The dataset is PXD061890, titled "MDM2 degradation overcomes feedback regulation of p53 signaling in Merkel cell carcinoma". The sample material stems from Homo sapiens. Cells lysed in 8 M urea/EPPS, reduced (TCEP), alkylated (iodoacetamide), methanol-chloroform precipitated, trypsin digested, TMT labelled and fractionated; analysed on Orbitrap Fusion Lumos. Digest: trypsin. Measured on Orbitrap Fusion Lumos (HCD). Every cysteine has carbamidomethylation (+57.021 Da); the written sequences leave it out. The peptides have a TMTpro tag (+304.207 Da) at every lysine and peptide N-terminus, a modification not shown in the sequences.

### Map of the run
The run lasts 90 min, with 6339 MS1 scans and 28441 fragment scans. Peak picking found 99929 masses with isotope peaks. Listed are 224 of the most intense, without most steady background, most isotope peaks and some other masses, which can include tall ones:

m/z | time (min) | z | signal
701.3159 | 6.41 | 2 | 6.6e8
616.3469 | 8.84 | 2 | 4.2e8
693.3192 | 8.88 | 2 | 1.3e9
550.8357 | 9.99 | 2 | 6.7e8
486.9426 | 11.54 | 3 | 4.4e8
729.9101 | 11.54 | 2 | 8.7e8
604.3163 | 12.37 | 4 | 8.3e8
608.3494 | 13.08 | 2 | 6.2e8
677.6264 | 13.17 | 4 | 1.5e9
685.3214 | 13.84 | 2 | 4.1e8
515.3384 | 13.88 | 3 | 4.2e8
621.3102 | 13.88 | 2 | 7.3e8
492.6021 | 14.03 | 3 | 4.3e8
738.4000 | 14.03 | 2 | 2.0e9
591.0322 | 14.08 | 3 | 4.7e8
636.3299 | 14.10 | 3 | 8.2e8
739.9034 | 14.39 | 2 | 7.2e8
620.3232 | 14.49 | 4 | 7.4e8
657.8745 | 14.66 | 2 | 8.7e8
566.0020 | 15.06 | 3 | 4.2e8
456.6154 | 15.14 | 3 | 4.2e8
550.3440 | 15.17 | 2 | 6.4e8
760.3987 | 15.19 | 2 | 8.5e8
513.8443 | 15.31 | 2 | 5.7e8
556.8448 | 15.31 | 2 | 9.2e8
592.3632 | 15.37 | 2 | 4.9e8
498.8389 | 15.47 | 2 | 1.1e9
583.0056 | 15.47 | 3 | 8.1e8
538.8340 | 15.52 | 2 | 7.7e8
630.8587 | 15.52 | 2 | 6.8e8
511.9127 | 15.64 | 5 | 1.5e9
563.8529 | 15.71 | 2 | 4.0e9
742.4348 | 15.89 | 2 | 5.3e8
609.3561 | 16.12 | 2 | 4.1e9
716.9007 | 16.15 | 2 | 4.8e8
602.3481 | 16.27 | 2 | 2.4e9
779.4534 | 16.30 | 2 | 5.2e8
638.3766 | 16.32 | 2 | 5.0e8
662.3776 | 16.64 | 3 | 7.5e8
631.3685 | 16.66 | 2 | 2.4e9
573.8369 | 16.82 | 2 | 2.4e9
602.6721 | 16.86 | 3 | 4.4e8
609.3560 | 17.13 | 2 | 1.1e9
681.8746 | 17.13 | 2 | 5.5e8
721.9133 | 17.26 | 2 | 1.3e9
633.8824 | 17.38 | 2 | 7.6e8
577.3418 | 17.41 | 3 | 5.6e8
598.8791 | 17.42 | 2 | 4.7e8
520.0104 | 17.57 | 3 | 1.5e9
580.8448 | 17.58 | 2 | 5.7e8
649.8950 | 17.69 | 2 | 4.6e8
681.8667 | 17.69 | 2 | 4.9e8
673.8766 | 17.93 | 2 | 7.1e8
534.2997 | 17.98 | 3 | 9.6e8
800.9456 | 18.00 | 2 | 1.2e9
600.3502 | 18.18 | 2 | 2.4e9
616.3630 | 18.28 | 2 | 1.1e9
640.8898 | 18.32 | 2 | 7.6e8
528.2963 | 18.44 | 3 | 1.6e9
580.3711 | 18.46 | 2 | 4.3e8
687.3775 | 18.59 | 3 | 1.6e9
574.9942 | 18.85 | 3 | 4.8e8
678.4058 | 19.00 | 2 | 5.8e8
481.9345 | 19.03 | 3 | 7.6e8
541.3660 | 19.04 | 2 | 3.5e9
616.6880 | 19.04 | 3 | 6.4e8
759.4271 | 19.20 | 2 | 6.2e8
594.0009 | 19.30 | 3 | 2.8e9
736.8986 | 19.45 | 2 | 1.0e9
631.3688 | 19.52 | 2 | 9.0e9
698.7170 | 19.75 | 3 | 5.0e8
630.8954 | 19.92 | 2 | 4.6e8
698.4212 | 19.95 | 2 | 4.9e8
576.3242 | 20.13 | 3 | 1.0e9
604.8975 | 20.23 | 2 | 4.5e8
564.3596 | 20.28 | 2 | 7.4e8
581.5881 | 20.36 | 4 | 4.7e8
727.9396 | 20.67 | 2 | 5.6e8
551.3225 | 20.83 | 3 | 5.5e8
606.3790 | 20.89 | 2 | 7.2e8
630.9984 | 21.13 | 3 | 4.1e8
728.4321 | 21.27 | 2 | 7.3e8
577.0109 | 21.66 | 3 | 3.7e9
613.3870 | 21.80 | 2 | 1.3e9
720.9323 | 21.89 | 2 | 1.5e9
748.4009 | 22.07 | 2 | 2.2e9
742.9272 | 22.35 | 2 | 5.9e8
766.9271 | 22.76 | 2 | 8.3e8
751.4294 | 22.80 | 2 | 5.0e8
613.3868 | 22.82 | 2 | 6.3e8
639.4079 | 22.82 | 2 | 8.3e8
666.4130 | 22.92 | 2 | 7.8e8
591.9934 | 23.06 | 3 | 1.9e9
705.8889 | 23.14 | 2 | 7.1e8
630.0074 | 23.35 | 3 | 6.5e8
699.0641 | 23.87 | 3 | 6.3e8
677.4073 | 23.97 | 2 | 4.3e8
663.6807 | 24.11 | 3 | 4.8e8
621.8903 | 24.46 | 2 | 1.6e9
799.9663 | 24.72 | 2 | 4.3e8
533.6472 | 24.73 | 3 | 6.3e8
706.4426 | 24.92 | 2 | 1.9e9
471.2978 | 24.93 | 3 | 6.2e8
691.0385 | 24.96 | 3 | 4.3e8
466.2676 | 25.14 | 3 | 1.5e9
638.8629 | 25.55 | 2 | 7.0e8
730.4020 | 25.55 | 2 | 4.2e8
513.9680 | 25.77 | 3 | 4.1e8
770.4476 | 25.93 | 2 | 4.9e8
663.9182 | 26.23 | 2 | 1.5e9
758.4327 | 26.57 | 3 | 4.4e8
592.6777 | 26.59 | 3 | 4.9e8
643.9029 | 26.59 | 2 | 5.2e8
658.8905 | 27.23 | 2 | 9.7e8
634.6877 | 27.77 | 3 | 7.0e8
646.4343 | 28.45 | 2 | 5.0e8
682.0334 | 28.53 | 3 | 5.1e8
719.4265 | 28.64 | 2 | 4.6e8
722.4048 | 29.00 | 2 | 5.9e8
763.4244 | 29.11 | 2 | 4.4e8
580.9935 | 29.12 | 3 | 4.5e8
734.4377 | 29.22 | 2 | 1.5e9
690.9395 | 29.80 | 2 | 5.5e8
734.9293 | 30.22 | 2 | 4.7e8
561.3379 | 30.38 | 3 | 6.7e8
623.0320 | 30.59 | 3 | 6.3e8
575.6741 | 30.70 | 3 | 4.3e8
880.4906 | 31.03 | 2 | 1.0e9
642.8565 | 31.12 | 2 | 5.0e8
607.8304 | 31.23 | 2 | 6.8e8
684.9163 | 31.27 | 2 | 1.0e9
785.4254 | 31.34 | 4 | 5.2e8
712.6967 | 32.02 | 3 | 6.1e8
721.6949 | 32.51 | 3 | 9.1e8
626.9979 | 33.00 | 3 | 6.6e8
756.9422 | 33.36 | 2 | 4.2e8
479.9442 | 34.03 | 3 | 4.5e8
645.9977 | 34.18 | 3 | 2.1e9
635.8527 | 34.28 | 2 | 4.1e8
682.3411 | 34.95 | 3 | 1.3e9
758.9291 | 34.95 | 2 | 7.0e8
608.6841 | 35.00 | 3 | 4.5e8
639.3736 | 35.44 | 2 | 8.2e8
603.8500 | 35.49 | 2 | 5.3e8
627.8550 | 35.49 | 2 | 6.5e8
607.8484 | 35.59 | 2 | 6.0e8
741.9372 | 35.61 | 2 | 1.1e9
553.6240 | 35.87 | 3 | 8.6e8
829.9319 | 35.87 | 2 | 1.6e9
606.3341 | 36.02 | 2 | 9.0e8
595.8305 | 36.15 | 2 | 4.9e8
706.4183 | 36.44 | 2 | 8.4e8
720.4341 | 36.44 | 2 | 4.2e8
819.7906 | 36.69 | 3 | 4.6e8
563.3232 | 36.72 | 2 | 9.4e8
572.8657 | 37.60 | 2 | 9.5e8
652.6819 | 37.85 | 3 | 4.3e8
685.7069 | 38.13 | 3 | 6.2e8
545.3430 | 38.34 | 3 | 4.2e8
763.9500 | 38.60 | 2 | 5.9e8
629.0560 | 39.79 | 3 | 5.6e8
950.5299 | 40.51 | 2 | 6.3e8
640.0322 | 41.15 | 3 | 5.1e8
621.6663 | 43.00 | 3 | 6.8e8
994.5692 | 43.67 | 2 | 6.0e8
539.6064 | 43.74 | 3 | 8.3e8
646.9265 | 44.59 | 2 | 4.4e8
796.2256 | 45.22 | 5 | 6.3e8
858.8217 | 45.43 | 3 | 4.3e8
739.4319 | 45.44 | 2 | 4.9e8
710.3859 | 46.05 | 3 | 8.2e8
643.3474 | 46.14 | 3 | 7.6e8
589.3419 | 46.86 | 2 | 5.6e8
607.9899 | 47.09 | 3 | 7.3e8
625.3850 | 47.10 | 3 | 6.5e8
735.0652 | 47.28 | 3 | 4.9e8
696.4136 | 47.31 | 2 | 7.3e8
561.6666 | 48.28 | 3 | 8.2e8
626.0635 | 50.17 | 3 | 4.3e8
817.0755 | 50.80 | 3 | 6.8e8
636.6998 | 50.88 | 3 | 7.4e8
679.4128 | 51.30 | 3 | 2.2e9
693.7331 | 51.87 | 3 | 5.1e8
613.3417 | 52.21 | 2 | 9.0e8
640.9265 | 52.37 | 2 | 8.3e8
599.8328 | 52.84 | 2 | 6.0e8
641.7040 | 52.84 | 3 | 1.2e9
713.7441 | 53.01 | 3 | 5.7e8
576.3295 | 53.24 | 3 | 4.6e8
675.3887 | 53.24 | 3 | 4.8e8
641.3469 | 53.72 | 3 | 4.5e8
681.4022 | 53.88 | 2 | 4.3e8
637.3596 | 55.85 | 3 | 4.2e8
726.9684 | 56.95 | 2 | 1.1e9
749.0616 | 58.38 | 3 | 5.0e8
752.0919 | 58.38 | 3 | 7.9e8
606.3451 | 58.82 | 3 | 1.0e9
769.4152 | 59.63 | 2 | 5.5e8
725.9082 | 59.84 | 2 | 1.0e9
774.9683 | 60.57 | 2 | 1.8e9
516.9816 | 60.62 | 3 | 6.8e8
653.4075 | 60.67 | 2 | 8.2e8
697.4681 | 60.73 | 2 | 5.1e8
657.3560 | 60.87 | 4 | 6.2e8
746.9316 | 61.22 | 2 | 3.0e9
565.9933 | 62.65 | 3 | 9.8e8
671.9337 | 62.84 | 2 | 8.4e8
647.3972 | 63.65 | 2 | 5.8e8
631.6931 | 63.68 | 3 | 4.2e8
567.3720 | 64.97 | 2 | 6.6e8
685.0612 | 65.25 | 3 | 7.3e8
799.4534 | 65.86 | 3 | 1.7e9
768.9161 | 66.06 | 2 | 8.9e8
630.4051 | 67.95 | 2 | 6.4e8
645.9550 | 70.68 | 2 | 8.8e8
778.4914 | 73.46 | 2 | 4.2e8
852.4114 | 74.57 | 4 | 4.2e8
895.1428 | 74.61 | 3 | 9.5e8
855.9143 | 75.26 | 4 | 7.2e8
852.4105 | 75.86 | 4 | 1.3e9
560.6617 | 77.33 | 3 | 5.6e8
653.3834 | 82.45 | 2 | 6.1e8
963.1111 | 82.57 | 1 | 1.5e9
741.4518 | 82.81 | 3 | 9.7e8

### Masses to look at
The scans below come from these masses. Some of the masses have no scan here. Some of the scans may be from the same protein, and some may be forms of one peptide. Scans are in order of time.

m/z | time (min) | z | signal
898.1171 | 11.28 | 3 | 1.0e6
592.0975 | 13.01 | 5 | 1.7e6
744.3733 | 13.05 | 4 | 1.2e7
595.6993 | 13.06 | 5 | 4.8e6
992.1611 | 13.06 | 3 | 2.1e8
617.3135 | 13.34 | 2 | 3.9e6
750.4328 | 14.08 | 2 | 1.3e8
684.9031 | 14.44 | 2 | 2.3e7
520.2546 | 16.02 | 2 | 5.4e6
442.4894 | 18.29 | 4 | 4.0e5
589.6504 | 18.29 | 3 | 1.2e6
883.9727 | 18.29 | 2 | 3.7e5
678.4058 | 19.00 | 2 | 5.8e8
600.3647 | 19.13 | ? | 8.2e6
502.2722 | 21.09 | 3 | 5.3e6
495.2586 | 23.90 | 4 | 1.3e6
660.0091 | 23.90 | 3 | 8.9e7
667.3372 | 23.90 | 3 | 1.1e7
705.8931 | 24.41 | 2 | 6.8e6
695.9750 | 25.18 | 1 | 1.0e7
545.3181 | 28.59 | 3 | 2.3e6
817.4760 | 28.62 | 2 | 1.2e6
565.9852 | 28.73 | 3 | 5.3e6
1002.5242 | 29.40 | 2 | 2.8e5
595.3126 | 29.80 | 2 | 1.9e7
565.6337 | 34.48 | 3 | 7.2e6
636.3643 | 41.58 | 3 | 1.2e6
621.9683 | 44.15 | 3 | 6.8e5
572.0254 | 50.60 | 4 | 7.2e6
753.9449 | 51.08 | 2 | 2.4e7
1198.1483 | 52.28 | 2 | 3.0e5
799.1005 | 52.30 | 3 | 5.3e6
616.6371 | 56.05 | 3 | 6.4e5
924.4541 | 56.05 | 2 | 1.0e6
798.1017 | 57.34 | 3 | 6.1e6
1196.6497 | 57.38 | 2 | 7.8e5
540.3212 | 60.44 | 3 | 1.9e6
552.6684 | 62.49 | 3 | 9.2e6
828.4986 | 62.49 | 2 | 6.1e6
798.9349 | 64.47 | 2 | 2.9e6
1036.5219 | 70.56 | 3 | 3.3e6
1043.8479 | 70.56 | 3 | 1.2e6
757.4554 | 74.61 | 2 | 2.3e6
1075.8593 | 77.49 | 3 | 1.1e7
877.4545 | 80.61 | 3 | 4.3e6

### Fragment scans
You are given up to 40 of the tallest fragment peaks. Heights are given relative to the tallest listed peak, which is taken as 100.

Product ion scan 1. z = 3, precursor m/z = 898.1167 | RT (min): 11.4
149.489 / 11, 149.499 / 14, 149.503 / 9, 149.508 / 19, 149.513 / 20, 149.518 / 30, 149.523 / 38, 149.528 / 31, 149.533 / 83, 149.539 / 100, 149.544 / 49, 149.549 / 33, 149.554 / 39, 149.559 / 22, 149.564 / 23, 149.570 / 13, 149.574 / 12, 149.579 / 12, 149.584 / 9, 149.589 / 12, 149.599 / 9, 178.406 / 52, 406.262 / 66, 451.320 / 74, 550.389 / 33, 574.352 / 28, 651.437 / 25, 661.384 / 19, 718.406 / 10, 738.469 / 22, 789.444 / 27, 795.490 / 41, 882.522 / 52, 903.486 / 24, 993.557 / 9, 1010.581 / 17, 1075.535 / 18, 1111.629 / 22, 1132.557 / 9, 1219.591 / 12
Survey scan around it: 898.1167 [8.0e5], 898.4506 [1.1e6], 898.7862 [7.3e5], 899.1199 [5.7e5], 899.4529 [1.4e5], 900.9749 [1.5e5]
Ranking:
1. TPASGANGDGSM[Oxidation]SQTQSGSTVK	99%
From: Protease 1 (P15636, Achromobacter lyticus), a common contaminant
Ions assigned: 451.320 (y1), 550.389 (y2), 651.437 (y3), 738.469 (y4), 795.490 (y5), 882.522 (y6), 1010.581 (y7), 1111.629 (y8), 406.262 (b1), 574.352 (b3), 661.384 (b4), 718.406 (b5), 789.444 (b6), 903.486 (b7), 1075.535 (b9), 1132.557 (b10), 1219.591 (b11), 993.557 (y7-NH3)

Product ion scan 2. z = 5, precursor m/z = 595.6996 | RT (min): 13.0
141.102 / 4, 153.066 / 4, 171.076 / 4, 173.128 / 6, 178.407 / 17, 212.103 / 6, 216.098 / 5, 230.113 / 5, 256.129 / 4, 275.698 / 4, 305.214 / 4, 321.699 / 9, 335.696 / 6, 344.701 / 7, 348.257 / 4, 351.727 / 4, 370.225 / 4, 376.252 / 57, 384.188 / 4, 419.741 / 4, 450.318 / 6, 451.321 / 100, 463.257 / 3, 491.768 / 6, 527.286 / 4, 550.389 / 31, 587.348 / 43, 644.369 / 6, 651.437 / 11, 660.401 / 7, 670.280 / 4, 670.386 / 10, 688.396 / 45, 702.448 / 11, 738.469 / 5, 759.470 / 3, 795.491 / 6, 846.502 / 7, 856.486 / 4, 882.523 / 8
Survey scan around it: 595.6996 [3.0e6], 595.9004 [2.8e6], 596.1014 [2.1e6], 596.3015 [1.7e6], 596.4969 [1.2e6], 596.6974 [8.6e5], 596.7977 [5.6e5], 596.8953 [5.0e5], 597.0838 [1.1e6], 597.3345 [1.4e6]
Compared with scan 1, this peptide measures about 282.13 Da heavier. The peaks in common include that scan's y1, y2, y3, y4, y5 and y6. Moved by the same mass: scan 1's b1 to 688.396 (b4 here), b3 to 856.486 (b6 here).
Ranking:
1. APNTPASGANGDGSM[Oxidation]SQTQSGSTVK	90%
From: Protease 1 (P15636, Achromobacter lyticus), a common contaminant
Ions assigned: 451.321 (y1), 550.389 (y2), 275.698 (y2^2+), 651.437 (y3), 738.469 (y4), 795.491 (y5), 882.523 (y6), 376.252 (b1), 587.348 (b3), 688.396 (b4), 856.486 (b6), 670.386 (b4-H2O), 348.257 (a1), 660.401 (a4), 212.103 (PN internal), 216.098 (NT internal), 230.113 (QT internal), 256.129 (PAS internal), 384.188 (NTPA internal), 305.214 (whole tag)

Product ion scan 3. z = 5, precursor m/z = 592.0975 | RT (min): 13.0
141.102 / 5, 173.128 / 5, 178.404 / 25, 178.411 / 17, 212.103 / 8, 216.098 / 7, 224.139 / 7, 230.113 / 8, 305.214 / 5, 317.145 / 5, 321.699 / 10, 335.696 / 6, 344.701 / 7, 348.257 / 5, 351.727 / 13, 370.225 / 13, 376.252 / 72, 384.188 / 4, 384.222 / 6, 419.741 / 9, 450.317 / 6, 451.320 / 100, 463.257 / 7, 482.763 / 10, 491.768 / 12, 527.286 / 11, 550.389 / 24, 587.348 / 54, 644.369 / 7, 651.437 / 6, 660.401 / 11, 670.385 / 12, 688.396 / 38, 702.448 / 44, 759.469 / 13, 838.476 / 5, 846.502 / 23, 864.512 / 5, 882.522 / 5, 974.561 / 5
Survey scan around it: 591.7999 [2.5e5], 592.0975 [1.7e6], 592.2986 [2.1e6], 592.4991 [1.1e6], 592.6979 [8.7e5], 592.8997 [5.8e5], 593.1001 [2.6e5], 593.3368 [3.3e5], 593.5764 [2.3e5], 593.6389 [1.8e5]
Ranking: no peptide assigned

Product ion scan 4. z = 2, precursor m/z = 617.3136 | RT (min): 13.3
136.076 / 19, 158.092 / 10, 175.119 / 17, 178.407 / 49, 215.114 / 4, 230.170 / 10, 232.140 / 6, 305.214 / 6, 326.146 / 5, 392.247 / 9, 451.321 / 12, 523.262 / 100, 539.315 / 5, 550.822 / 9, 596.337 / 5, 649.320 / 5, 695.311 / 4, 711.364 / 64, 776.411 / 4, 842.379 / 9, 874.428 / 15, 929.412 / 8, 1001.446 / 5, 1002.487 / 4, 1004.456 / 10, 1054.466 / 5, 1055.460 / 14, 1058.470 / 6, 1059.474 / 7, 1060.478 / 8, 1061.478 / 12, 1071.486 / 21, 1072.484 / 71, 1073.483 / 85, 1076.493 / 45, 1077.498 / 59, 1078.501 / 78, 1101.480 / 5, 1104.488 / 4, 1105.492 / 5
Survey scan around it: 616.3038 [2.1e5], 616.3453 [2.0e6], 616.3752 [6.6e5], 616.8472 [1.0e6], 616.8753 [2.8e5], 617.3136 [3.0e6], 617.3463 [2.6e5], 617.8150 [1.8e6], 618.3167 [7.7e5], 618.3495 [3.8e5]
Ranking:
1. SFGDYQGR	99%
From: Hyaluronan and proteoglycan link protein 3 (HAPLN3, Q96S86)
Ions assigned: 175.119 (y1), 232.140 (y2), 523.262 (y4), 695.311 (y6), 842.379 (y7), 392.247 (b1), 539.315 (b2), 596.337 (b3), 711.364 (b4), 874.428 (b5), 1002.487 (b6), 158.092 (y1-NH3), 215.114 (y2-NH3), 136.076 (Y immonium), 305.214 (whole tag)

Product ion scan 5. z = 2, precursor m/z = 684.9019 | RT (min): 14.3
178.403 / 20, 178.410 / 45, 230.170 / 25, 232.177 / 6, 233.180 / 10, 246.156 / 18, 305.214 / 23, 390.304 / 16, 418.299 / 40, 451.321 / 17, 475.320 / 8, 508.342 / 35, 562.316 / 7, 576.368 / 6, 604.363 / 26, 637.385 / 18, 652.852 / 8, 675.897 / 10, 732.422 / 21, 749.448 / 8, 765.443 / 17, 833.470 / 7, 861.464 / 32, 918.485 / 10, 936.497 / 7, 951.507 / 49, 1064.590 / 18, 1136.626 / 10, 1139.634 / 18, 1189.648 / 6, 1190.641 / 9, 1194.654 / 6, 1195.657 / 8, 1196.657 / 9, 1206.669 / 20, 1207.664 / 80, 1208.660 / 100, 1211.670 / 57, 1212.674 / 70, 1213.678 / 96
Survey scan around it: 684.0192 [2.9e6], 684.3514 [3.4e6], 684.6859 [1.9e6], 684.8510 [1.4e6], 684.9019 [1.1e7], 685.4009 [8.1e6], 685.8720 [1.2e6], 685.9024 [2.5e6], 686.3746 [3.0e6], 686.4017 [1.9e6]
Ranking:
1. LGEQEGK	99%
From: Importin subunit alpha-7 (KPNA6, O60684)
Ions assigned: 451.321 (y1), 508.342 (y2), 637.385 (y3), 765.443 (y4), 951.507 (y6), 418.299 (b1), 475.320 (b2), 604.363 (b3), 732.422 (b4), 861.464 (b5), 918.485 (b6), 390.304 (a1), 576.368 (a3), 833.470 (a5), 675.897 (precursor-H2O^2+), 305.214 (whole tag)

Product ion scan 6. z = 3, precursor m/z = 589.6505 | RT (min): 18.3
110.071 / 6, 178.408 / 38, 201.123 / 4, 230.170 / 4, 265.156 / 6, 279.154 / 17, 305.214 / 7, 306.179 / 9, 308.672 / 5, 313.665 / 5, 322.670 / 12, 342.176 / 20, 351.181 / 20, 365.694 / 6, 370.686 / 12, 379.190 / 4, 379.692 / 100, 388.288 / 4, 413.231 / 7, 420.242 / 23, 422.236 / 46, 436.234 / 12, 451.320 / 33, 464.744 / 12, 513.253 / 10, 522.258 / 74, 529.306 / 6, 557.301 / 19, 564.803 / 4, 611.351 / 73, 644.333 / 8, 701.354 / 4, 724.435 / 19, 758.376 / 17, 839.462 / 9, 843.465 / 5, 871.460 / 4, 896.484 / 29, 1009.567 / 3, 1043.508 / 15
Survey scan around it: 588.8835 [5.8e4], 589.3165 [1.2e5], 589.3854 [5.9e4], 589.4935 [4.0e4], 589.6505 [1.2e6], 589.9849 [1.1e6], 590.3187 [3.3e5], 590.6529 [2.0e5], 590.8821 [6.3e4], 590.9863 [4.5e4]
Ranking:
1. DHSGGIGDICK	99%
From: Endoribonuclease LACTB2 (LACTB2, Q53H82)
Ions assigned: 451.320 (y1), 611.351 (y2), 306.179 (y2^2+), 724.435 (y3), 839.462 (y4), 896.484 (y5), 1009.567 (y6), 420.242 (b1), 557.301 (b2), 279.154 (b2^2+), 644.333 (b3), 322.670 (b3^2+), 701.354 (b4), 351.181 (b4^2+), 758.376 (b5), 379.692 (b5^2+), 871.460 (b6), 436.234 (b6^2+), 464.744 (b7^2+), 1043.508 (b8), 522.258 (b8^2+), 313.665 (b3-H2O^2+), 342.176 (b4-H2O^2+), 370.686 (b5-H2O^2+), 513.253 (b8-H2O^2+), 529.306 (a2), 843.465 (a6), 110.071 (H immonium), 305.214 (whole tag)

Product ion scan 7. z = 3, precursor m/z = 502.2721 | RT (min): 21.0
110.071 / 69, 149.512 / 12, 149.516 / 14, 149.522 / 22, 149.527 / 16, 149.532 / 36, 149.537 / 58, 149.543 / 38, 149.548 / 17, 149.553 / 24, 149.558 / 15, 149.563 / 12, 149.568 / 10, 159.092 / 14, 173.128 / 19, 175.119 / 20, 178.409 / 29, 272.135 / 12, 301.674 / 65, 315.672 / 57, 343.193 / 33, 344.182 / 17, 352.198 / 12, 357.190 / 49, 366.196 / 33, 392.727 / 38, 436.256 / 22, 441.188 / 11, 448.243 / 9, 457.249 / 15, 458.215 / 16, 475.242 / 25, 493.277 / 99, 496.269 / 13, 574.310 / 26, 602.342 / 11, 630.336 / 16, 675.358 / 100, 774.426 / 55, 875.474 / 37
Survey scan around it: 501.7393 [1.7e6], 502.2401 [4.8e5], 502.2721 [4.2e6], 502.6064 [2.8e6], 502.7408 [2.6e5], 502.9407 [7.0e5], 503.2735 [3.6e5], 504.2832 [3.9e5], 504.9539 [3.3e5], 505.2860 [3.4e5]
Ranking:
1. MGHTVTVWNR	99%
From: Cytokine-like nuclear factor N-PAC (GLYR1, Q49A26)
Ions assigned: 175.119 (y1), 475.242 (y3), 574.310 (y4), 675.358 (y5), 774.426 (y6), 875.474 (y7), 436.256 (b1), 493.277 (b2), 630.336 (b3), 315.672 (b3^2+), 366.196 (b4^2+), 272.135 (y2-NH3), 458.215 (y3-NH3), 357.190 (b4-H2O^2+), 457.249 (b6-H2O^2+), 602.342 (a3), 496.269 (precursor-H2O^3+), 110.071 (H immonium), 159.092 (W immonium)

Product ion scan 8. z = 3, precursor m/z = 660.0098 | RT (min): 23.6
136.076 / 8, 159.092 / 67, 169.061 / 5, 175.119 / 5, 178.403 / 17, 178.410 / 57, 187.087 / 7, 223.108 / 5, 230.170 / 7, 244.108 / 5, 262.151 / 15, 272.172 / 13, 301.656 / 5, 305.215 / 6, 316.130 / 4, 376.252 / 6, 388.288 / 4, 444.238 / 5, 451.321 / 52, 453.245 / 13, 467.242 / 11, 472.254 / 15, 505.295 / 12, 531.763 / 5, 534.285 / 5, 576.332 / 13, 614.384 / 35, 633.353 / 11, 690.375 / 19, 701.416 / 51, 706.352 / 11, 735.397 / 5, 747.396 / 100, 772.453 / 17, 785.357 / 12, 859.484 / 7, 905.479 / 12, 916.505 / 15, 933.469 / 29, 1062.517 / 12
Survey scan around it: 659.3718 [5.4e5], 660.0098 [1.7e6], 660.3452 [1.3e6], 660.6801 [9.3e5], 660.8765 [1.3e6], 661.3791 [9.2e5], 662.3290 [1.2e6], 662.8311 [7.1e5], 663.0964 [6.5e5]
Ranking:
1. AEAGGGWEGSASYK	99%
From: WW domain-binding protein 2 (WBP2, Q969T9)
Ions assigned: 451.321 (y1), 614.384 (y2), 701.416 (y3), 772.453 (y4), 859.484 (y5), 916.505 (y6), 376.252 (b1), 505.295 (b2), 576.332 (b3), 633.353 (b4), 690.375 (b5), 747.396 (b6), 933.469 (b7), 1062.517 (b8), 905.479 (a7), 244.108 (GW internal), 316.130 (WE internal), 136.076 (Y immonium), 159.092 (W immonium), 305.215 (whole tag)

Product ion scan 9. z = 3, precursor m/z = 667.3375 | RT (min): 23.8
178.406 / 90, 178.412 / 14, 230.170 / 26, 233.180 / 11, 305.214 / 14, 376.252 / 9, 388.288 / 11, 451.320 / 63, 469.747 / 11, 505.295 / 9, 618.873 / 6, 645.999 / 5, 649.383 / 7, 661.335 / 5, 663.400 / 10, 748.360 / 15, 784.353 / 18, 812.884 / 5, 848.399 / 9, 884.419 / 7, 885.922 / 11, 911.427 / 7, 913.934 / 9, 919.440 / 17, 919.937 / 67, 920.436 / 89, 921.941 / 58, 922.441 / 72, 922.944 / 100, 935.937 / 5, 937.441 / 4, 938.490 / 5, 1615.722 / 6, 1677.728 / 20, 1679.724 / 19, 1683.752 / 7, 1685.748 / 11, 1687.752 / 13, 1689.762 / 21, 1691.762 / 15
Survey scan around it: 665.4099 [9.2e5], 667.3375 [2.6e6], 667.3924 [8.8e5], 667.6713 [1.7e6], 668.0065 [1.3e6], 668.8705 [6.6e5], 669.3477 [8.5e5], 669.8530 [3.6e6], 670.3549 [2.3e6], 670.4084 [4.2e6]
Ranking: unknown

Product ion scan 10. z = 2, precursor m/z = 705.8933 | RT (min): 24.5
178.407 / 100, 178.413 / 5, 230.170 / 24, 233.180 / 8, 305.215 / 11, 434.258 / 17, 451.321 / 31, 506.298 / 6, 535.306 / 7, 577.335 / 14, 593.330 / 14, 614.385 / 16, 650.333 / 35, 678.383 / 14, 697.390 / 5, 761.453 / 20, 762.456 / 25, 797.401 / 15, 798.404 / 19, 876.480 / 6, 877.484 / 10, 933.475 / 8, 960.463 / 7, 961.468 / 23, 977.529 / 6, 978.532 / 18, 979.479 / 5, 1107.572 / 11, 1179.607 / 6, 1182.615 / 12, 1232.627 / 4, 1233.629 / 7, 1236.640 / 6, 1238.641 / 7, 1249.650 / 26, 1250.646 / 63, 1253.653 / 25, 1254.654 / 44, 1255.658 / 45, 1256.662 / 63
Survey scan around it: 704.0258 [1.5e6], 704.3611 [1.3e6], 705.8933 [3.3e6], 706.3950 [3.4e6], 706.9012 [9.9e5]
Ranking: no confident match

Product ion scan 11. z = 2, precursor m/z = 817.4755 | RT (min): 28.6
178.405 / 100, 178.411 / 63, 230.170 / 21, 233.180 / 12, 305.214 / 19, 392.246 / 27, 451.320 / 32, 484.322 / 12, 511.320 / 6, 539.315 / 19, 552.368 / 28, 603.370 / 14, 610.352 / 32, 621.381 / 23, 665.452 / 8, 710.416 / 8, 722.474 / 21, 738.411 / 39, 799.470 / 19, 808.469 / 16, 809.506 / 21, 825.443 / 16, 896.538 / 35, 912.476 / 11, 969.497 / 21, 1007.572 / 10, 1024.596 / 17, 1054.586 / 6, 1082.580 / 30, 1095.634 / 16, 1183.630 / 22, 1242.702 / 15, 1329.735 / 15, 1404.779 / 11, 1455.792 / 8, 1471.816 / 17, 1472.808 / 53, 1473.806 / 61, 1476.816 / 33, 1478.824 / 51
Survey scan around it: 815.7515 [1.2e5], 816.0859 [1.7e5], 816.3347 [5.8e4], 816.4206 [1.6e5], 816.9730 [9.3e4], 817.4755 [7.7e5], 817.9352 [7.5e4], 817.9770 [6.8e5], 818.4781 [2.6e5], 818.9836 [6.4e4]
Ranking:
1. SFAQSSGLTK	99%
From: Zinc finger protein with KRAB and SCAN domains 4 (ZKSCAN4, Q969J2)
Ions assigned: 451.320 (y1), 552.368 (y2), 665.452 (y3), 722.474 (y4), 809.506 (y5), 896.538 (y6), 1024.596 (y7), 1095.634 (y8), 1242.702 (y9), 392.246 (b1), 539.315 (b2), 610.352 (b3), 738.411 (b4), 825.443 (b5), 912.476 (b6), 969.497 (b7), 1082.580 (b8), 1183.630 (b9), 1007.572 (y7-NH3), 511.320 (a2), 710.416 (a4), 1054.586 (a8), 808.469 (precursor-H2O^2+), 305.214 (whole tag)

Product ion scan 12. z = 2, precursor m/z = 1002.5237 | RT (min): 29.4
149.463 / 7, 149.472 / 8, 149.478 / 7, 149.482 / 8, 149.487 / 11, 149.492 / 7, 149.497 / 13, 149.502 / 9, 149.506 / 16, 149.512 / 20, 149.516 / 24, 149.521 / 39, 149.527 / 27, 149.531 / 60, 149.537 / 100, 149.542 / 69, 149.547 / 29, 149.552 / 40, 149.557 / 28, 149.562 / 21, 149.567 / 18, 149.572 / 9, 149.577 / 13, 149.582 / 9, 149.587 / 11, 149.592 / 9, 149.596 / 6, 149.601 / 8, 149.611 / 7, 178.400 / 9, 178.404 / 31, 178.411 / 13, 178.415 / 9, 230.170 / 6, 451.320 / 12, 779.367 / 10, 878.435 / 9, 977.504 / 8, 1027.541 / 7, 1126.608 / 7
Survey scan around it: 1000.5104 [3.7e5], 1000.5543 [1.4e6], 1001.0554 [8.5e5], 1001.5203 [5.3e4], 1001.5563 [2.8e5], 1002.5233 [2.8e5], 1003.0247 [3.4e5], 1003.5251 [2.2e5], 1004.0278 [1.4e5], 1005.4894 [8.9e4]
Ranking:
1. CEANVVECSSLK	90%
From: Slit homolog 1 protein (SLIT1, O75093)
Ions assigned: 451.320 (y1), 1027.541 (y6), 1126.608 (y7), 779.367 (b4), 878.435 (b5), 977.504 (b6)

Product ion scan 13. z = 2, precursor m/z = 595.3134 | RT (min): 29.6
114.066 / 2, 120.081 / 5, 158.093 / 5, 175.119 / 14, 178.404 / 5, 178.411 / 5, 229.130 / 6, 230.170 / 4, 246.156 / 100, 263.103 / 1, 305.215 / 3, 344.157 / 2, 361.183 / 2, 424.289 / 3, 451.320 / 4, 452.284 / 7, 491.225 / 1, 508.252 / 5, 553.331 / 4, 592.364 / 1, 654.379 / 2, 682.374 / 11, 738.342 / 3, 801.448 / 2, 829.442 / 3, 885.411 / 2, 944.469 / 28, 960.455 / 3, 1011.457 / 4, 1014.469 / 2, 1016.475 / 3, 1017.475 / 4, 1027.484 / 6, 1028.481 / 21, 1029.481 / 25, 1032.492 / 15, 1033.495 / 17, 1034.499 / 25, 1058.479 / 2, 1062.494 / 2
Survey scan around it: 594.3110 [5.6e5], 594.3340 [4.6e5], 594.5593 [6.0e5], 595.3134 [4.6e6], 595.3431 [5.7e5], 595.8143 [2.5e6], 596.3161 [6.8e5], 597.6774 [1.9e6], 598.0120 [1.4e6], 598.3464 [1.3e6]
Ranking:
1. FTEFDAR	99%
From: Chromodomain-helicase-DNA-binding protein 2 (CHD2, O14647) (or a close relative)
Ions assigned: 175.119 (y1), 246.156 (y2), 361.183 (y3), 508.252 (y4), 738.342 (y6), 452.284 (b1), 553.331 (b2), 682.374 (b3), 829.442 (b4), 944.469 (b5), 158.093 (y1-NH3), 229.130 (y2-NH3), 344.157 (y3-NH3), 491.225 (y4-NH3), 424.289 (a1), 654.379 (a3), 801.448 (a4), 263.103 (FD internal), 120.081 (F immonium), 305.215 (whole tag)

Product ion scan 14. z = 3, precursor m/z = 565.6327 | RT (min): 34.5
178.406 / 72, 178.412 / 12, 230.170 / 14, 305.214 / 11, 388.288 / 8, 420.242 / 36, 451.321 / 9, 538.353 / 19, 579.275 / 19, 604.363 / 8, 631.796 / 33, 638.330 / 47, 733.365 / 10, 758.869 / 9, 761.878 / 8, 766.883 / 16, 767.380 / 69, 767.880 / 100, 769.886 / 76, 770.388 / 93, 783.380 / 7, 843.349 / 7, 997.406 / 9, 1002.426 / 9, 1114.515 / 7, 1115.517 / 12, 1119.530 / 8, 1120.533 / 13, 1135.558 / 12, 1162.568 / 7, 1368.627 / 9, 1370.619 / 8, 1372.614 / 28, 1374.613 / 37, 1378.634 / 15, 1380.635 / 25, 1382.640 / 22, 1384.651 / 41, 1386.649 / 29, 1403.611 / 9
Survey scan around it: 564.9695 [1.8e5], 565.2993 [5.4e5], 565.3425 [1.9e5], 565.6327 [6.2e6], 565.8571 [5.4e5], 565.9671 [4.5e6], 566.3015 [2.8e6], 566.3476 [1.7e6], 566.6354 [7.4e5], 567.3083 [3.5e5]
Ranking:
1. DIAWTEDSK with a sodium ion in place of a proton (+21.982 Da) (unlocalised)	40%
From: WD repeat-containing protein 1 (WDR1, O75083), if the peptide is right
Ions assigned: 451.321 (y1), 538.353 (y2), 1162.568 (y7), 638.330 (y8^2+), 420.242 (b1), 604.363 (b3), 305.214 (whole tag)

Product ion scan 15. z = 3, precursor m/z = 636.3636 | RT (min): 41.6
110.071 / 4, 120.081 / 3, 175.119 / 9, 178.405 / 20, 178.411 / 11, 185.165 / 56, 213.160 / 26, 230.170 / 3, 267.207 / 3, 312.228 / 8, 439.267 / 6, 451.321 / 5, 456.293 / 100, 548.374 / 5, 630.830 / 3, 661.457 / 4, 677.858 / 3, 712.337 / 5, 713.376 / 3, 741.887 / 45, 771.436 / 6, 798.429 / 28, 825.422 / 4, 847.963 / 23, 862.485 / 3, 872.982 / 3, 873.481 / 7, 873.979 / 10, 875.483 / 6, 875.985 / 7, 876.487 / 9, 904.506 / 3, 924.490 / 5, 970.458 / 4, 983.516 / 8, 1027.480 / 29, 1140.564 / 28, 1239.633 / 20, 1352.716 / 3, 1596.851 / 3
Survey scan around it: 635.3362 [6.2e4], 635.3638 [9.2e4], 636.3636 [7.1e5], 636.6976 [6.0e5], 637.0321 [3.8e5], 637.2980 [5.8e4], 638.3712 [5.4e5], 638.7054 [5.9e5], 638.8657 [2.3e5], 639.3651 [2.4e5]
Ranking: none found

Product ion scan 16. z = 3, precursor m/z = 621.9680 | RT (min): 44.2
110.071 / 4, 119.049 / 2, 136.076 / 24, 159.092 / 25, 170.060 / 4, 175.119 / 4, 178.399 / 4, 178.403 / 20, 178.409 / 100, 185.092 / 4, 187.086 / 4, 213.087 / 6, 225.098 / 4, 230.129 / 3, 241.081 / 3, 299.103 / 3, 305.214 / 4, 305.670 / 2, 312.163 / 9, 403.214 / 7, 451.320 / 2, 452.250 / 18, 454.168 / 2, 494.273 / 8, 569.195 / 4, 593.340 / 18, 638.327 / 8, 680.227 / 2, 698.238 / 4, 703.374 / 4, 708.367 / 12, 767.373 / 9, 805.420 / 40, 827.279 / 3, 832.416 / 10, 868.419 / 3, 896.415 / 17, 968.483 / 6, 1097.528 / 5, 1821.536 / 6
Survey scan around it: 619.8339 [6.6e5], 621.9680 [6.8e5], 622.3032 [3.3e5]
Ranking:
1. M[Oxidation]WEEYPDVYGVR	99%
From: Chromodomain-helicase-DNA-binding protein 2 (CHD2, O14647)
Ions assigned: 175.119 (y1), 494.273 (y4), 593.340 (y5), 708.367 (y6), 805.420 (y7), 403.214 (y7^2+), 968.483 (y8), 1097.528 (y9), 452.250 (b1), 638.327 (b2), 767.373 (b3), 896.415 (b4), 703.374 (b3-CH4SO), 832.416 (b4-CH4SO), 868.419 (a4), 185.092 (PD-CO internal), 213.087 (PD internal), 136.076 (Y immonium), 159.092 (W immonium), 305.214 (whole tag)

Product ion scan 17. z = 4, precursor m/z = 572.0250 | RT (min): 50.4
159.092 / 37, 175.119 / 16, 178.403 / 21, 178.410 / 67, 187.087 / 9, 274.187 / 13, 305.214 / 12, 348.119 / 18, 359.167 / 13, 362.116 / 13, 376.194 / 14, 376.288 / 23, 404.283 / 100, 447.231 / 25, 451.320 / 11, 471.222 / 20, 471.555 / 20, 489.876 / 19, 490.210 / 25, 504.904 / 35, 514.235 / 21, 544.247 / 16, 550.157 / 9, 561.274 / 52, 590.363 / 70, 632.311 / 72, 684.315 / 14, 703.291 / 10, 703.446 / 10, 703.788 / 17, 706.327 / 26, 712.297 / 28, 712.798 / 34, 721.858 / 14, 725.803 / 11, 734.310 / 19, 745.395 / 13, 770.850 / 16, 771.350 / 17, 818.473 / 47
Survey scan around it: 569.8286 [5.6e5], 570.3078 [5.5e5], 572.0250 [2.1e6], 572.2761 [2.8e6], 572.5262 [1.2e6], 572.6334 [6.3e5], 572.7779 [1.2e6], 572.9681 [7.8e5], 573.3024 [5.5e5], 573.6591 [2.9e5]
Ranking: no reliable match

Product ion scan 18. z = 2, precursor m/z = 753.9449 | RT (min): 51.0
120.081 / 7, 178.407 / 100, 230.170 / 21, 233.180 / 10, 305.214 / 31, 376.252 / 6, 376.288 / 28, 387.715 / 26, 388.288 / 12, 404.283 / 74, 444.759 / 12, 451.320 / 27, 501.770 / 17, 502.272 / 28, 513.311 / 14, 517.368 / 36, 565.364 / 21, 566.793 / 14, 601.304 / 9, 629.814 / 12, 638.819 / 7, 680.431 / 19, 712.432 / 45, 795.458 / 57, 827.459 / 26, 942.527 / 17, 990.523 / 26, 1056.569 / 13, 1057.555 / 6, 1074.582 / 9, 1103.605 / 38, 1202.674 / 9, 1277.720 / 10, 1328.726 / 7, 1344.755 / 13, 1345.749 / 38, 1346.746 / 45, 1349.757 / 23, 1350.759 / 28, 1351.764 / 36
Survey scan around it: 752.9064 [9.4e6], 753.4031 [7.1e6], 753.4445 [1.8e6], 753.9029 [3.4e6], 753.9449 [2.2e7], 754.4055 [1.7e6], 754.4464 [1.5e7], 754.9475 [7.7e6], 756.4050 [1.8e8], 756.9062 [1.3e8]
Ranking:
1. VLYDFNK	99%
From: U3 small nucleolar ribonucleoprotein protein MPP10 (MPHOSPH10, O00566)
Ions assigned: 451.320 (y1), 565.364 (y2), 712.432 (y3), 827.459 (y4), 990.523 (y5), 1103.605 (y6), 404.283 (b1), 517.368 (b2), 680.431 (b3), 795.458 (b4), 942.527 (b5), 1056.569 (b6), 376.288 (a1), 120.081 (F immonium), 305.214 (whole tag)

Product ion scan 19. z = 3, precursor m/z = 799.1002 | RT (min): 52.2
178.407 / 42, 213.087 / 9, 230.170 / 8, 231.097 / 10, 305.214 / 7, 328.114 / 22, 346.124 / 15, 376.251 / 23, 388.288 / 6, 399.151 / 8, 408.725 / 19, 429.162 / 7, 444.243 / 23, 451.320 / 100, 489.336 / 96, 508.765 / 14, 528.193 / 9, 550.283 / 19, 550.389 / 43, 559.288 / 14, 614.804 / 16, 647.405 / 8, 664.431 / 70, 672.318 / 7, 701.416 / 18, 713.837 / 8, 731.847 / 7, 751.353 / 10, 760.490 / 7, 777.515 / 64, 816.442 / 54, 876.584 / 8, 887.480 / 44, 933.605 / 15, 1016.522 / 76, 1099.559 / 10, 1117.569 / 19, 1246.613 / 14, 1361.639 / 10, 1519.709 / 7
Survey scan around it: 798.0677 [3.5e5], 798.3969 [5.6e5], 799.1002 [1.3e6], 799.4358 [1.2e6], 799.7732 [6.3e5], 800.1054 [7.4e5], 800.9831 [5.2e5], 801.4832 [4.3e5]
Ranking:
1. ALPDDAETEDTGVLNVK	99%
From: U3 small nucleolar ribonucleoprotein protein MPP10 (MPHOSPH10, O00566)
Ions assigned: 451.320 (y1), 550.389 (y2), 664.431 (y3), 777.515 (y4), 876.584 (y5), 933.605 (y6), 376.251 (b1), 489.336 (b2), 701.416 (b4), 816.442 (b5), 887.480 (b6), 1016.522 (b7), 1117.569 (b8), 1246.613 (b9), 1361.639 (b10), 1519.709 (b12), 647.405 (y3-NH3), 760.490 (y4-NH3), 1099.559 (b8-H2O), 213.087 (PD internal), 231.097 (ET internal), 328.114 (PDD internal), 346.124 (TED internal), 399.151 (PDDA internal), 528.193 (PDDAE internal), 305.214 (whole tag)

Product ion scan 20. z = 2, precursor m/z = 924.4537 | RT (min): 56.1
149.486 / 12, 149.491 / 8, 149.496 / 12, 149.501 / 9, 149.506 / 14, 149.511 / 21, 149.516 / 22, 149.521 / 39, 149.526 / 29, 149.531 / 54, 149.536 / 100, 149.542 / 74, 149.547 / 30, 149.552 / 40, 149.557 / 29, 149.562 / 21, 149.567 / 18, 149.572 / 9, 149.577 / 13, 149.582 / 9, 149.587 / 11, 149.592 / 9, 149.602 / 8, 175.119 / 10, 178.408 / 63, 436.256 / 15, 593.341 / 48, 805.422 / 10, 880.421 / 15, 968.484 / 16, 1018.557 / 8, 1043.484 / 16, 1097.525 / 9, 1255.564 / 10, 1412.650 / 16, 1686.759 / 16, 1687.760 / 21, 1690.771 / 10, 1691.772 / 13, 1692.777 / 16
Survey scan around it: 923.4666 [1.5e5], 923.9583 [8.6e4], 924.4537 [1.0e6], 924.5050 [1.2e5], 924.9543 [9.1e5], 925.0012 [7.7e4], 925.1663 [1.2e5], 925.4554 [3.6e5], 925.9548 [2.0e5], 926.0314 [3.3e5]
Against scan 16, the neutral mass is about 15.99 Da lighter. Shared peaks include scan 16's y1, y5, y7, y8 and y9. Moved by the same mass: that scan's b1 to 436.256, b4 to 880.421.
Ranking:
1. MWEEYPDVYGVR	99%
From: Chromodomain-helicase-DNA-binding protein 2 (CHD2, O14647)
Ions assigned: 175.119 (y1), 593.341 (y5), 805.422 (y7), 968.484 (y8), 1097.525 (y9), 1412.650 (y11), 436.256 (b1), 880.421 (b4), 1043.484 (b5), 1255.564 (b7)

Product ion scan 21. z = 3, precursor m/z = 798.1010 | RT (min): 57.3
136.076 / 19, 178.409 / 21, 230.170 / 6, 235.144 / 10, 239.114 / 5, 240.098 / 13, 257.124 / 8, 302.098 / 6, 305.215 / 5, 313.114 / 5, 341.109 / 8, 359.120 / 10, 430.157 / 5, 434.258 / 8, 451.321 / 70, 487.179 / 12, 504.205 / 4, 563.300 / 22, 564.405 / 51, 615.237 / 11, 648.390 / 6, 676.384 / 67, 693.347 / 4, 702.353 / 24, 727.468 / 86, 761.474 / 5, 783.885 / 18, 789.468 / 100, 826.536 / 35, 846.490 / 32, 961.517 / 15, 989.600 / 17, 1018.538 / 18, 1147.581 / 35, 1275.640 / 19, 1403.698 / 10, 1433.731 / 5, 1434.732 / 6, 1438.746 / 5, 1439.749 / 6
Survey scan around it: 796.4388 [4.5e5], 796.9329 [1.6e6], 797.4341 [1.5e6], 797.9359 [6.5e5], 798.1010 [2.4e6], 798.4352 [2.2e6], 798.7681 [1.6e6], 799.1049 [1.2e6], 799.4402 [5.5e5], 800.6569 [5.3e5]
Ranking:
1. EEIIGN[Deamidated]GEQQYVYLK	99%
From: Endoribonuclease LACTB2 (LACTB2, Q53H82)
Ions assigned: 451.321 (y1), 564.405 (y2), 727.468 (y3), 826.536 (y4), 989.600 (y5), 434.258 (b1), 563.300 (b2), 676.384 (b3), 789.468 (b4), 846.490 (b5), 961.517 (b6), 1018.538 (b7), 1147.581 (b8), 1275.640 (b9), 1403.698 (b10), 648.390 (a3), 761.474 (a4), 257.124 (QQ internal), 302.098 (N[Deamidated]GE internal), 359.120 (GN[Deamidated]GE internal), 430.157 (N[Deamidated]GEQ internal), 136.076 (Y immonium), 305.215 (whole tag)

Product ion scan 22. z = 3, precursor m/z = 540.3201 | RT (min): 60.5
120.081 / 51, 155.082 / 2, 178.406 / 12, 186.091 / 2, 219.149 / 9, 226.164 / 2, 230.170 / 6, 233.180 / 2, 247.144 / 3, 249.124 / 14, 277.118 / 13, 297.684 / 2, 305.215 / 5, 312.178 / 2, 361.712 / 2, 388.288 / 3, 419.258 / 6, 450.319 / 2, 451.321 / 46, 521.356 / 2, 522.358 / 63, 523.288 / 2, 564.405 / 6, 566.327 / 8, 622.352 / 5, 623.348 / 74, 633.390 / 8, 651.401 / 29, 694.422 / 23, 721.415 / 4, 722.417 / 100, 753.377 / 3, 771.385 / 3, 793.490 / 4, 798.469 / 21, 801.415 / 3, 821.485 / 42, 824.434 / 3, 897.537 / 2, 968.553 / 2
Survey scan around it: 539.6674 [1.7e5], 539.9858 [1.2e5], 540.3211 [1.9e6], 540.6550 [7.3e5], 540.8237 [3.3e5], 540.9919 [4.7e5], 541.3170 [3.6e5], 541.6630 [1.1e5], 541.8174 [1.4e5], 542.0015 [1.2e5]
Ranking:
1. GGFGVVFEAK	99%
From: Eukaryotic translation initiation factor 2-alpha kinase 3 (EIF2AK3, Q9NZJ5)
Ions assigned: 451.321 (y1), 226.164 (y1^2+), 522.358 (y2), 651.401 (y3), 798.469 (y4), 897.537 (y5), 419.258 (b2), 566.327 (b3), 623.348 (b4), 722.417 (b5), 821.485 (b6), 968.553 (b7), 633.390 (y3-H2O), 694.422 (a5), 793.490 (a6), 219.149 (VF-CO internal), 247.144 (VF internal), 249.124 (FE-CO internal), 277.118 (FE internal), 120.081 (F immonium), 305.215 (whole tag)

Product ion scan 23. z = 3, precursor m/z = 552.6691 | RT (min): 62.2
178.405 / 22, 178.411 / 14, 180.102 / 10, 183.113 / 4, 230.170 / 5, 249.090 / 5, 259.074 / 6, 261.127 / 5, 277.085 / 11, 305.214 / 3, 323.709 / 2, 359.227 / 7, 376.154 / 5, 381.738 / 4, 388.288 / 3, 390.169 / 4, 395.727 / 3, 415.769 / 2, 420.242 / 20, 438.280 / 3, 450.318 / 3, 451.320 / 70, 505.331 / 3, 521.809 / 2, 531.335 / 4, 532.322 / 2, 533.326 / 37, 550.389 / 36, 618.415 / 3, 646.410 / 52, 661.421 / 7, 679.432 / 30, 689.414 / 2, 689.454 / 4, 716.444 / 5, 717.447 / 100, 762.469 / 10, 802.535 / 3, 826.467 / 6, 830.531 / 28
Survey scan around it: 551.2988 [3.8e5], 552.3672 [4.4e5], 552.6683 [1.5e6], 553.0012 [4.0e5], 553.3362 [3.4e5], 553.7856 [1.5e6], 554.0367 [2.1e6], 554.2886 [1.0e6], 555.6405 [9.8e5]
Ranking:
1. DILALM[Oxidation]EVK	99%
From: THAP domain-containing protein 11 (THAP11, Q96EK4)
Ions assigned: 451.320 (y1), 550.389 (y2), 679.432 (y3), 826.467 (y4), 420.242 (b1), 533.326 (b2), 646.410 (b3), 717.447 (b4), 830.531 (b5), 661.421 (y3-H2O), 762.469 (y4-CH4SO), 505.331 (a2), 618.415 (a3), 689.454 (a4), 802.535 (a5), 531.335 (precursor-CH4SO^3+), 249.090 (M[Oxidation]E-CO internal), 259.074 (M[Oxidation]E-H2O internal), 261.127 (LM[Oxidation] internal), 277.085 (M[Oxidation]E internal), 376.154 (M[Oxidation]EV internal), 390.169 (LM[Oxidation]E internal), 305.214 (whole tag)

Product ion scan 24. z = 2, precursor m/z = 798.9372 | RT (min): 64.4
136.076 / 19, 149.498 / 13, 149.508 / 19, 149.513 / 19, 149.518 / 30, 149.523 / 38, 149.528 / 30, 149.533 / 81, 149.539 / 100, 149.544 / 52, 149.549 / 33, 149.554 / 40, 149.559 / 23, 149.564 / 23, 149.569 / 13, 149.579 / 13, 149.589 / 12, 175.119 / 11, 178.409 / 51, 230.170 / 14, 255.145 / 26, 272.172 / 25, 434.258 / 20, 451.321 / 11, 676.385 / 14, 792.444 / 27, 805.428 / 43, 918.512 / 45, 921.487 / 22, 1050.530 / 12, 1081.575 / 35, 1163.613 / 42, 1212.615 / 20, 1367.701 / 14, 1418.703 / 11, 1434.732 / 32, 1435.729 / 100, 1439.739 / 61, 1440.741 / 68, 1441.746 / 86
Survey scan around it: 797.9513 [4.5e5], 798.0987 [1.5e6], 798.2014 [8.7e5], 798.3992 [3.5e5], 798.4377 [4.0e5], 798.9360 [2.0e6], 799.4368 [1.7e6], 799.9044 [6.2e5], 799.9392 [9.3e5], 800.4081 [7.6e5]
Ranking:
1. ELEEIYMLPR	99%
From: Chromodomain-helicase-DNA-binding protein 2 (CHD2, O14647) (or a close relative)
Ions assigned: 175.119 (y1), 272.172 (y2), 792.444 (y6), 921.487 (y7), 1050.530 (y8), 1163.613 (y9), 434.258 (b1), 676.385 (b3), 805.428 (b4), 918.512 (b5), 1081.575 (b6), 1212.615 (b7), 255.145 (y2-NH3), 136.076 (Y immonium)

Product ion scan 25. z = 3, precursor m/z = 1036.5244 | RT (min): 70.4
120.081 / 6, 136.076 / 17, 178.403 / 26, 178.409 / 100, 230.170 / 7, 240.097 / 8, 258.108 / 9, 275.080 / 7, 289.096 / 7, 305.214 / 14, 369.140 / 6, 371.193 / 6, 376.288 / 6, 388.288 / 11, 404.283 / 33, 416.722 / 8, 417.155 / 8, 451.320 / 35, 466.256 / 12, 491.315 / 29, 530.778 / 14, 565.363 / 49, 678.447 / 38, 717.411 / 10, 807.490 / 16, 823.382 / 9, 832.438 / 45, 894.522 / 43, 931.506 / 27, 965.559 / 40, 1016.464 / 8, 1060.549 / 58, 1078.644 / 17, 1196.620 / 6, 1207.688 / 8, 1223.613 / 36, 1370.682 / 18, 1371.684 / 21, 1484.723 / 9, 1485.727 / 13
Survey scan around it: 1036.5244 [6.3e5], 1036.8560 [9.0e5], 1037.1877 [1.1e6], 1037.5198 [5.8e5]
Ranking:
1. VSPEDVEYFNCQQELASELNK	99%
From: Chromodomain-helicase-DNA-binding protein 2 (CHD2, O14647)
Ions assigned: 451.320 (y1), 565.363 (y2), 678.447 (y3), 807.490 (y4), 894.522 (y5), 965.559 (y6), 1078.644 (y7), 1207.688 (y8), 404.283 (b1), 491.315 (b2), 717.411 (b4), 832.438 (b5), 931.506 (b6), 1060.549 (b7), 1223.613 (b8), 1370.682 (b9), 1484.723 (b10), 376.288 (a1), 240.097 (QE-H2O internal), 258.108 (QE internal), 275.080 (NC internal), 289.096 (CQ internal), 371.193 (QEL internal), 417.155 (CQQ internal), 120.081 (F immonium), 136.076 (Y immonium), 305.214 (whole tag), 1371.684 (b9 iso1), 1485.727 (b10 iso1)

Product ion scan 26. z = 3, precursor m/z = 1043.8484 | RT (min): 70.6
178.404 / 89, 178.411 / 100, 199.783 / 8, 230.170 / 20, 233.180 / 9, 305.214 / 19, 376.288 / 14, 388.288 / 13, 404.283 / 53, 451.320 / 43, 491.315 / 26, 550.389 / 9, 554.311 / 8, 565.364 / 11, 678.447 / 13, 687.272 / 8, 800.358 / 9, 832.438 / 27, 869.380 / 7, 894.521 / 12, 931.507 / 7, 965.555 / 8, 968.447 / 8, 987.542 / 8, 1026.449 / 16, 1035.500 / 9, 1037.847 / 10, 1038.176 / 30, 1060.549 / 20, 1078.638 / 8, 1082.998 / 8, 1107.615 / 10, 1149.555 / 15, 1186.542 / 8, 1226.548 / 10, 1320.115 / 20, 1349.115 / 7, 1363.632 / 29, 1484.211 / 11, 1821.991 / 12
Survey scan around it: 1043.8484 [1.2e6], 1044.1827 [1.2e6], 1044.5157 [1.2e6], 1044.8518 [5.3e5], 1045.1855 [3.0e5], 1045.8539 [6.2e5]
Relative to scan 25, this peptide measures about 21.97 Da heavier. Shared peaks include scan 25's b6, b7, y1, y2, y3, y5, y6 and y7.
Ranking:
1. VSPEDVEYFNCQQELASELNK and a sodium ion in place of a proton (+21.982 Da), position not fixed by the fragments	90%
From: Chromodomain-helicase-DNA-binding protein 2 (CHD2, O14647)
Ions assigned: 451.320 (y1), 565.364 (y2), 678.447 (y3), 894.521 (y5), 965.555 (y6), 1078.638 (y7), 1035.500 (y14^2+), 1149.555 (y16^2+), 1320.115 (y19^2+), 1363.632 (y20^2+), 404.283 (b1), 491.315 (b2), 832.438 (b5), 931.507 (b6), 1060.549 (b7), 376.288 (a1), 1037.847 (precursor-H2O^3+), 1038.176 (precursor-NH3^3+), 305.214 (whole tag)

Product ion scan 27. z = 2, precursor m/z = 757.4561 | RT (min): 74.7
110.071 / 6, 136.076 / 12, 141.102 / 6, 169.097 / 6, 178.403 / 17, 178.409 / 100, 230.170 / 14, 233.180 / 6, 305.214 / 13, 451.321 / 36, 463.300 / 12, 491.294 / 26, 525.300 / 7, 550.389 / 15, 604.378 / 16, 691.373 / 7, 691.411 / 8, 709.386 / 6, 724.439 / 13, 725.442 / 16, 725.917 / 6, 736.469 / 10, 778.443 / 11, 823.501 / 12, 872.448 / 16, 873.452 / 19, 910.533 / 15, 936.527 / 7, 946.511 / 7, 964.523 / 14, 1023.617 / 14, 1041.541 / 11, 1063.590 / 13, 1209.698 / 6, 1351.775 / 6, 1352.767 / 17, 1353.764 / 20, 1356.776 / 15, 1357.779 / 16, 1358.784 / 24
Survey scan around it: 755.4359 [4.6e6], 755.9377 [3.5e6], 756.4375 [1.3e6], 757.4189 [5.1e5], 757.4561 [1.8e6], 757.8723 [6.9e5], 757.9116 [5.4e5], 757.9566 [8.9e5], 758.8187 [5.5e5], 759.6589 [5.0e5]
Ranking:
1. WLSSWVK	99%
From: Slit homolog 1 protein (SLIT1, O75093)
Ions assigned: 451.321 (y1), 550.389 (y2), 736.469 (y3), 823.501 (y4), 910.533 (y5), 1023.617 (y6), 491.294 (b1), 604.378 (b2), 691.411 (b3), 778.443 (b4), 964.523 (b5), 1063.590 (b6), 946.511 (b5-H2O), 463.300 (a1), 936.527 (a5), 305.214 (whole tag)

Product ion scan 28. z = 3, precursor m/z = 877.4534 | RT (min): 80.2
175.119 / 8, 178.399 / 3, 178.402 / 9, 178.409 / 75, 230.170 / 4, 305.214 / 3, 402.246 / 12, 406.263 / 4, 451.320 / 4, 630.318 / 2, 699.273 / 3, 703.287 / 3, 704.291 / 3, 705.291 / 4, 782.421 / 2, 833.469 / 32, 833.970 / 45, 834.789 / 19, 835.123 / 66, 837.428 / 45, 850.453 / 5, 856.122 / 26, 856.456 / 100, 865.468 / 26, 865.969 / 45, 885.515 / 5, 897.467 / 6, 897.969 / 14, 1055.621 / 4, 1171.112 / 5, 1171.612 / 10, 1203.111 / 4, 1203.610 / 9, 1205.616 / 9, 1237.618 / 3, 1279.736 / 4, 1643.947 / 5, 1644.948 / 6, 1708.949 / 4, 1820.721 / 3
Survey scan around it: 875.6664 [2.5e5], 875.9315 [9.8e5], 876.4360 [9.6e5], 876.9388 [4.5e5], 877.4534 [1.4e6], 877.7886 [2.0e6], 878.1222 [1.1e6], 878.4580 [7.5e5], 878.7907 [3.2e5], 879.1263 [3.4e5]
Ranking: unidentified

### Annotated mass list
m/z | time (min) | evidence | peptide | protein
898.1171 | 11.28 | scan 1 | TPASGANGDGSM[Oxidation]SQTQSGSTVK | Protease 1 (P15636) of Achromobacter lyticus, a contaminant
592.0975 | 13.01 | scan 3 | unknown | -
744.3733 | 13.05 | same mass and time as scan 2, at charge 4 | APNTPASGANGDGSM[Oxidation]SQTQSGSTVK | Protease 1 (P15636) of Achromobacter lyticus, a contaminant
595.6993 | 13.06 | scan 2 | APNTPASGANGDGSM[Oxidation]SQTQSGSTVK | Protease 1 (P15636) of Achromobacter lyticus, a contaminant
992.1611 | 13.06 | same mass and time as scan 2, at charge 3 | APNTPASGANGDGSM[Oxidation]SQTQSGSTVK | Protease 1 (P15636) of Achromobacter lyticus, a contaminant
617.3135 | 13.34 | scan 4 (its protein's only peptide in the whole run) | SFGDYQGR | HAPLN3 (rests on one peptide)
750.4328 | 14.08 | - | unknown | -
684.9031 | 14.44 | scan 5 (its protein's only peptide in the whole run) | LGEQEGK | KPNA6 (rests on one peptide)
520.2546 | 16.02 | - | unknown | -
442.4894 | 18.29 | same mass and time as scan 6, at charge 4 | DHSGGIGDICK | LACTB2
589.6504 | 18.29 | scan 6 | DHSGGIGDICK | LACTB2
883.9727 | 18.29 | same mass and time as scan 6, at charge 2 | DHSGGIGDICK | LACTB2
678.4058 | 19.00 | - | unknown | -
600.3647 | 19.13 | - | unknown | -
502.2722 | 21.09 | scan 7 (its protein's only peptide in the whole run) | MGHTVTVWNR | GLYR1 (rests on one peptide)
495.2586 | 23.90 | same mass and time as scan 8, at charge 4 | AEAGGGWEGSASYK | WBP2
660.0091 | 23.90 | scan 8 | AEAGGGWEGSASYK | WBP2
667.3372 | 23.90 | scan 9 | unknown | -
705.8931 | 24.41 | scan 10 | unknown | -
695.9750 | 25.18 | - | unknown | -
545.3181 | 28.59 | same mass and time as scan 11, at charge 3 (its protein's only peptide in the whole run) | SFAQSSGLTK | ZKSCAN4 (rests on one peptide)
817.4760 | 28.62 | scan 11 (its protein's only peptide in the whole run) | SFAQSSGLTK | ZKSCAN4 (rests on one peptide)
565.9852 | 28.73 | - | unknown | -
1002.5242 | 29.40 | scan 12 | CEANVVECSSLK | SLIT1
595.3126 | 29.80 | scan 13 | FTEFDAR | CHD2 (or a close relative)
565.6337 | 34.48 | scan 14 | DIAWTEDSK + a sodium ion in place of a proton (+21.982 Da) (site open) (only a guess) | WDR1, if the peptide is right
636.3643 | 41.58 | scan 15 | unknown | -
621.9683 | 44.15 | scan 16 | M[Oxidation]WEEYPDVYGVR | CHD2
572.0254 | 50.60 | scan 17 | unknown | -
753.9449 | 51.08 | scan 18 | VLYDFNK | MPHOSPH10
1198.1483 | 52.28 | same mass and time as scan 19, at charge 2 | ALPDDAETEDTGVLNVK | MPHOSPH10
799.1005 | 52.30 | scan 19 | ALPDDAETEDTGVLNVK | MPHOSPH10
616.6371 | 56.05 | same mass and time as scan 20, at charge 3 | MWEEYPDVYGVR | CHD2
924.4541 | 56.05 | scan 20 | MWEEYPDVYGVR | CHD2
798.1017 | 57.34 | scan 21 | EEIIGN[Deamidated]GEQQYVYLK | LACTB2
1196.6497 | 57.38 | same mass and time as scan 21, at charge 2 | EEIIGN[Deamidated]GEQQYVYLK | LACTB2
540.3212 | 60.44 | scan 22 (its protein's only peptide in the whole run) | GGFGVVFEAK | EIF2AK3 (rests on one peptide)
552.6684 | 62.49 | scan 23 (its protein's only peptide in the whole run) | DILALM[Oxidation]EVK | THAP11 (rests on one peptide)
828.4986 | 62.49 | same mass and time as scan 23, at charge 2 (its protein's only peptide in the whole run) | DILALM[Oxidation]EVK | THAP11 (rests on one peptide)
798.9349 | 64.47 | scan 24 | ELEEIYMLPR | CHD2 (or a close relative)
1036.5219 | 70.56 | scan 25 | VSPEDVEYFNCQQELASELNK | CHD2
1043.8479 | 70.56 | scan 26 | VSPEDVEYFNCQQELASELNK with a sodium ion in place of a proton (+21.982 Da); the site is not settled | CHD2
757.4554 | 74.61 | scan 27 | WLSSWVK | SLIT1
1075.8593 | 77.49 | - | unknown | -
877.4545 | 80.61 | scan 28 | unknown | -

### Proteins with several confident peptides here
- Scans 1 and 2: 2 peptides of Protease 1 (P15636, Achromobacter lyticus), a common contaminant. These scans cover residues 287-311 of its 653 residues.
- Scans 6 and 21: 2 peptides of Endoribonuclease LACTB2 (LACTB2, Q53H82). These scans cover residues 81-91 and 111-125 of its 288 residues.
- Scans 12 and 27: 2 peptides of Slit homolog 1 protein (SLIT1, O75093). These scans cover residues 519-530 and 876-882 of its 1534 residues.
- Scans 13, 16, 20, 24, 25 and 26: 4 peptides of Chromodomain-helicase-DNA-binding protein 2 (CHD2, O14647). These scans cover residues 99-110, 355-375, 1063-1072 and 1540-1546 of its 1828 residues. 2 of the peptides could also come from a close relative.
- Scans 18 and 19: 2 peptides of U3 small nucleolar ribonucleoprotein protein MPP10 (MPHOSPH10, O00566). These scans cover residues 45-51 and 334-350 of its 681 residues.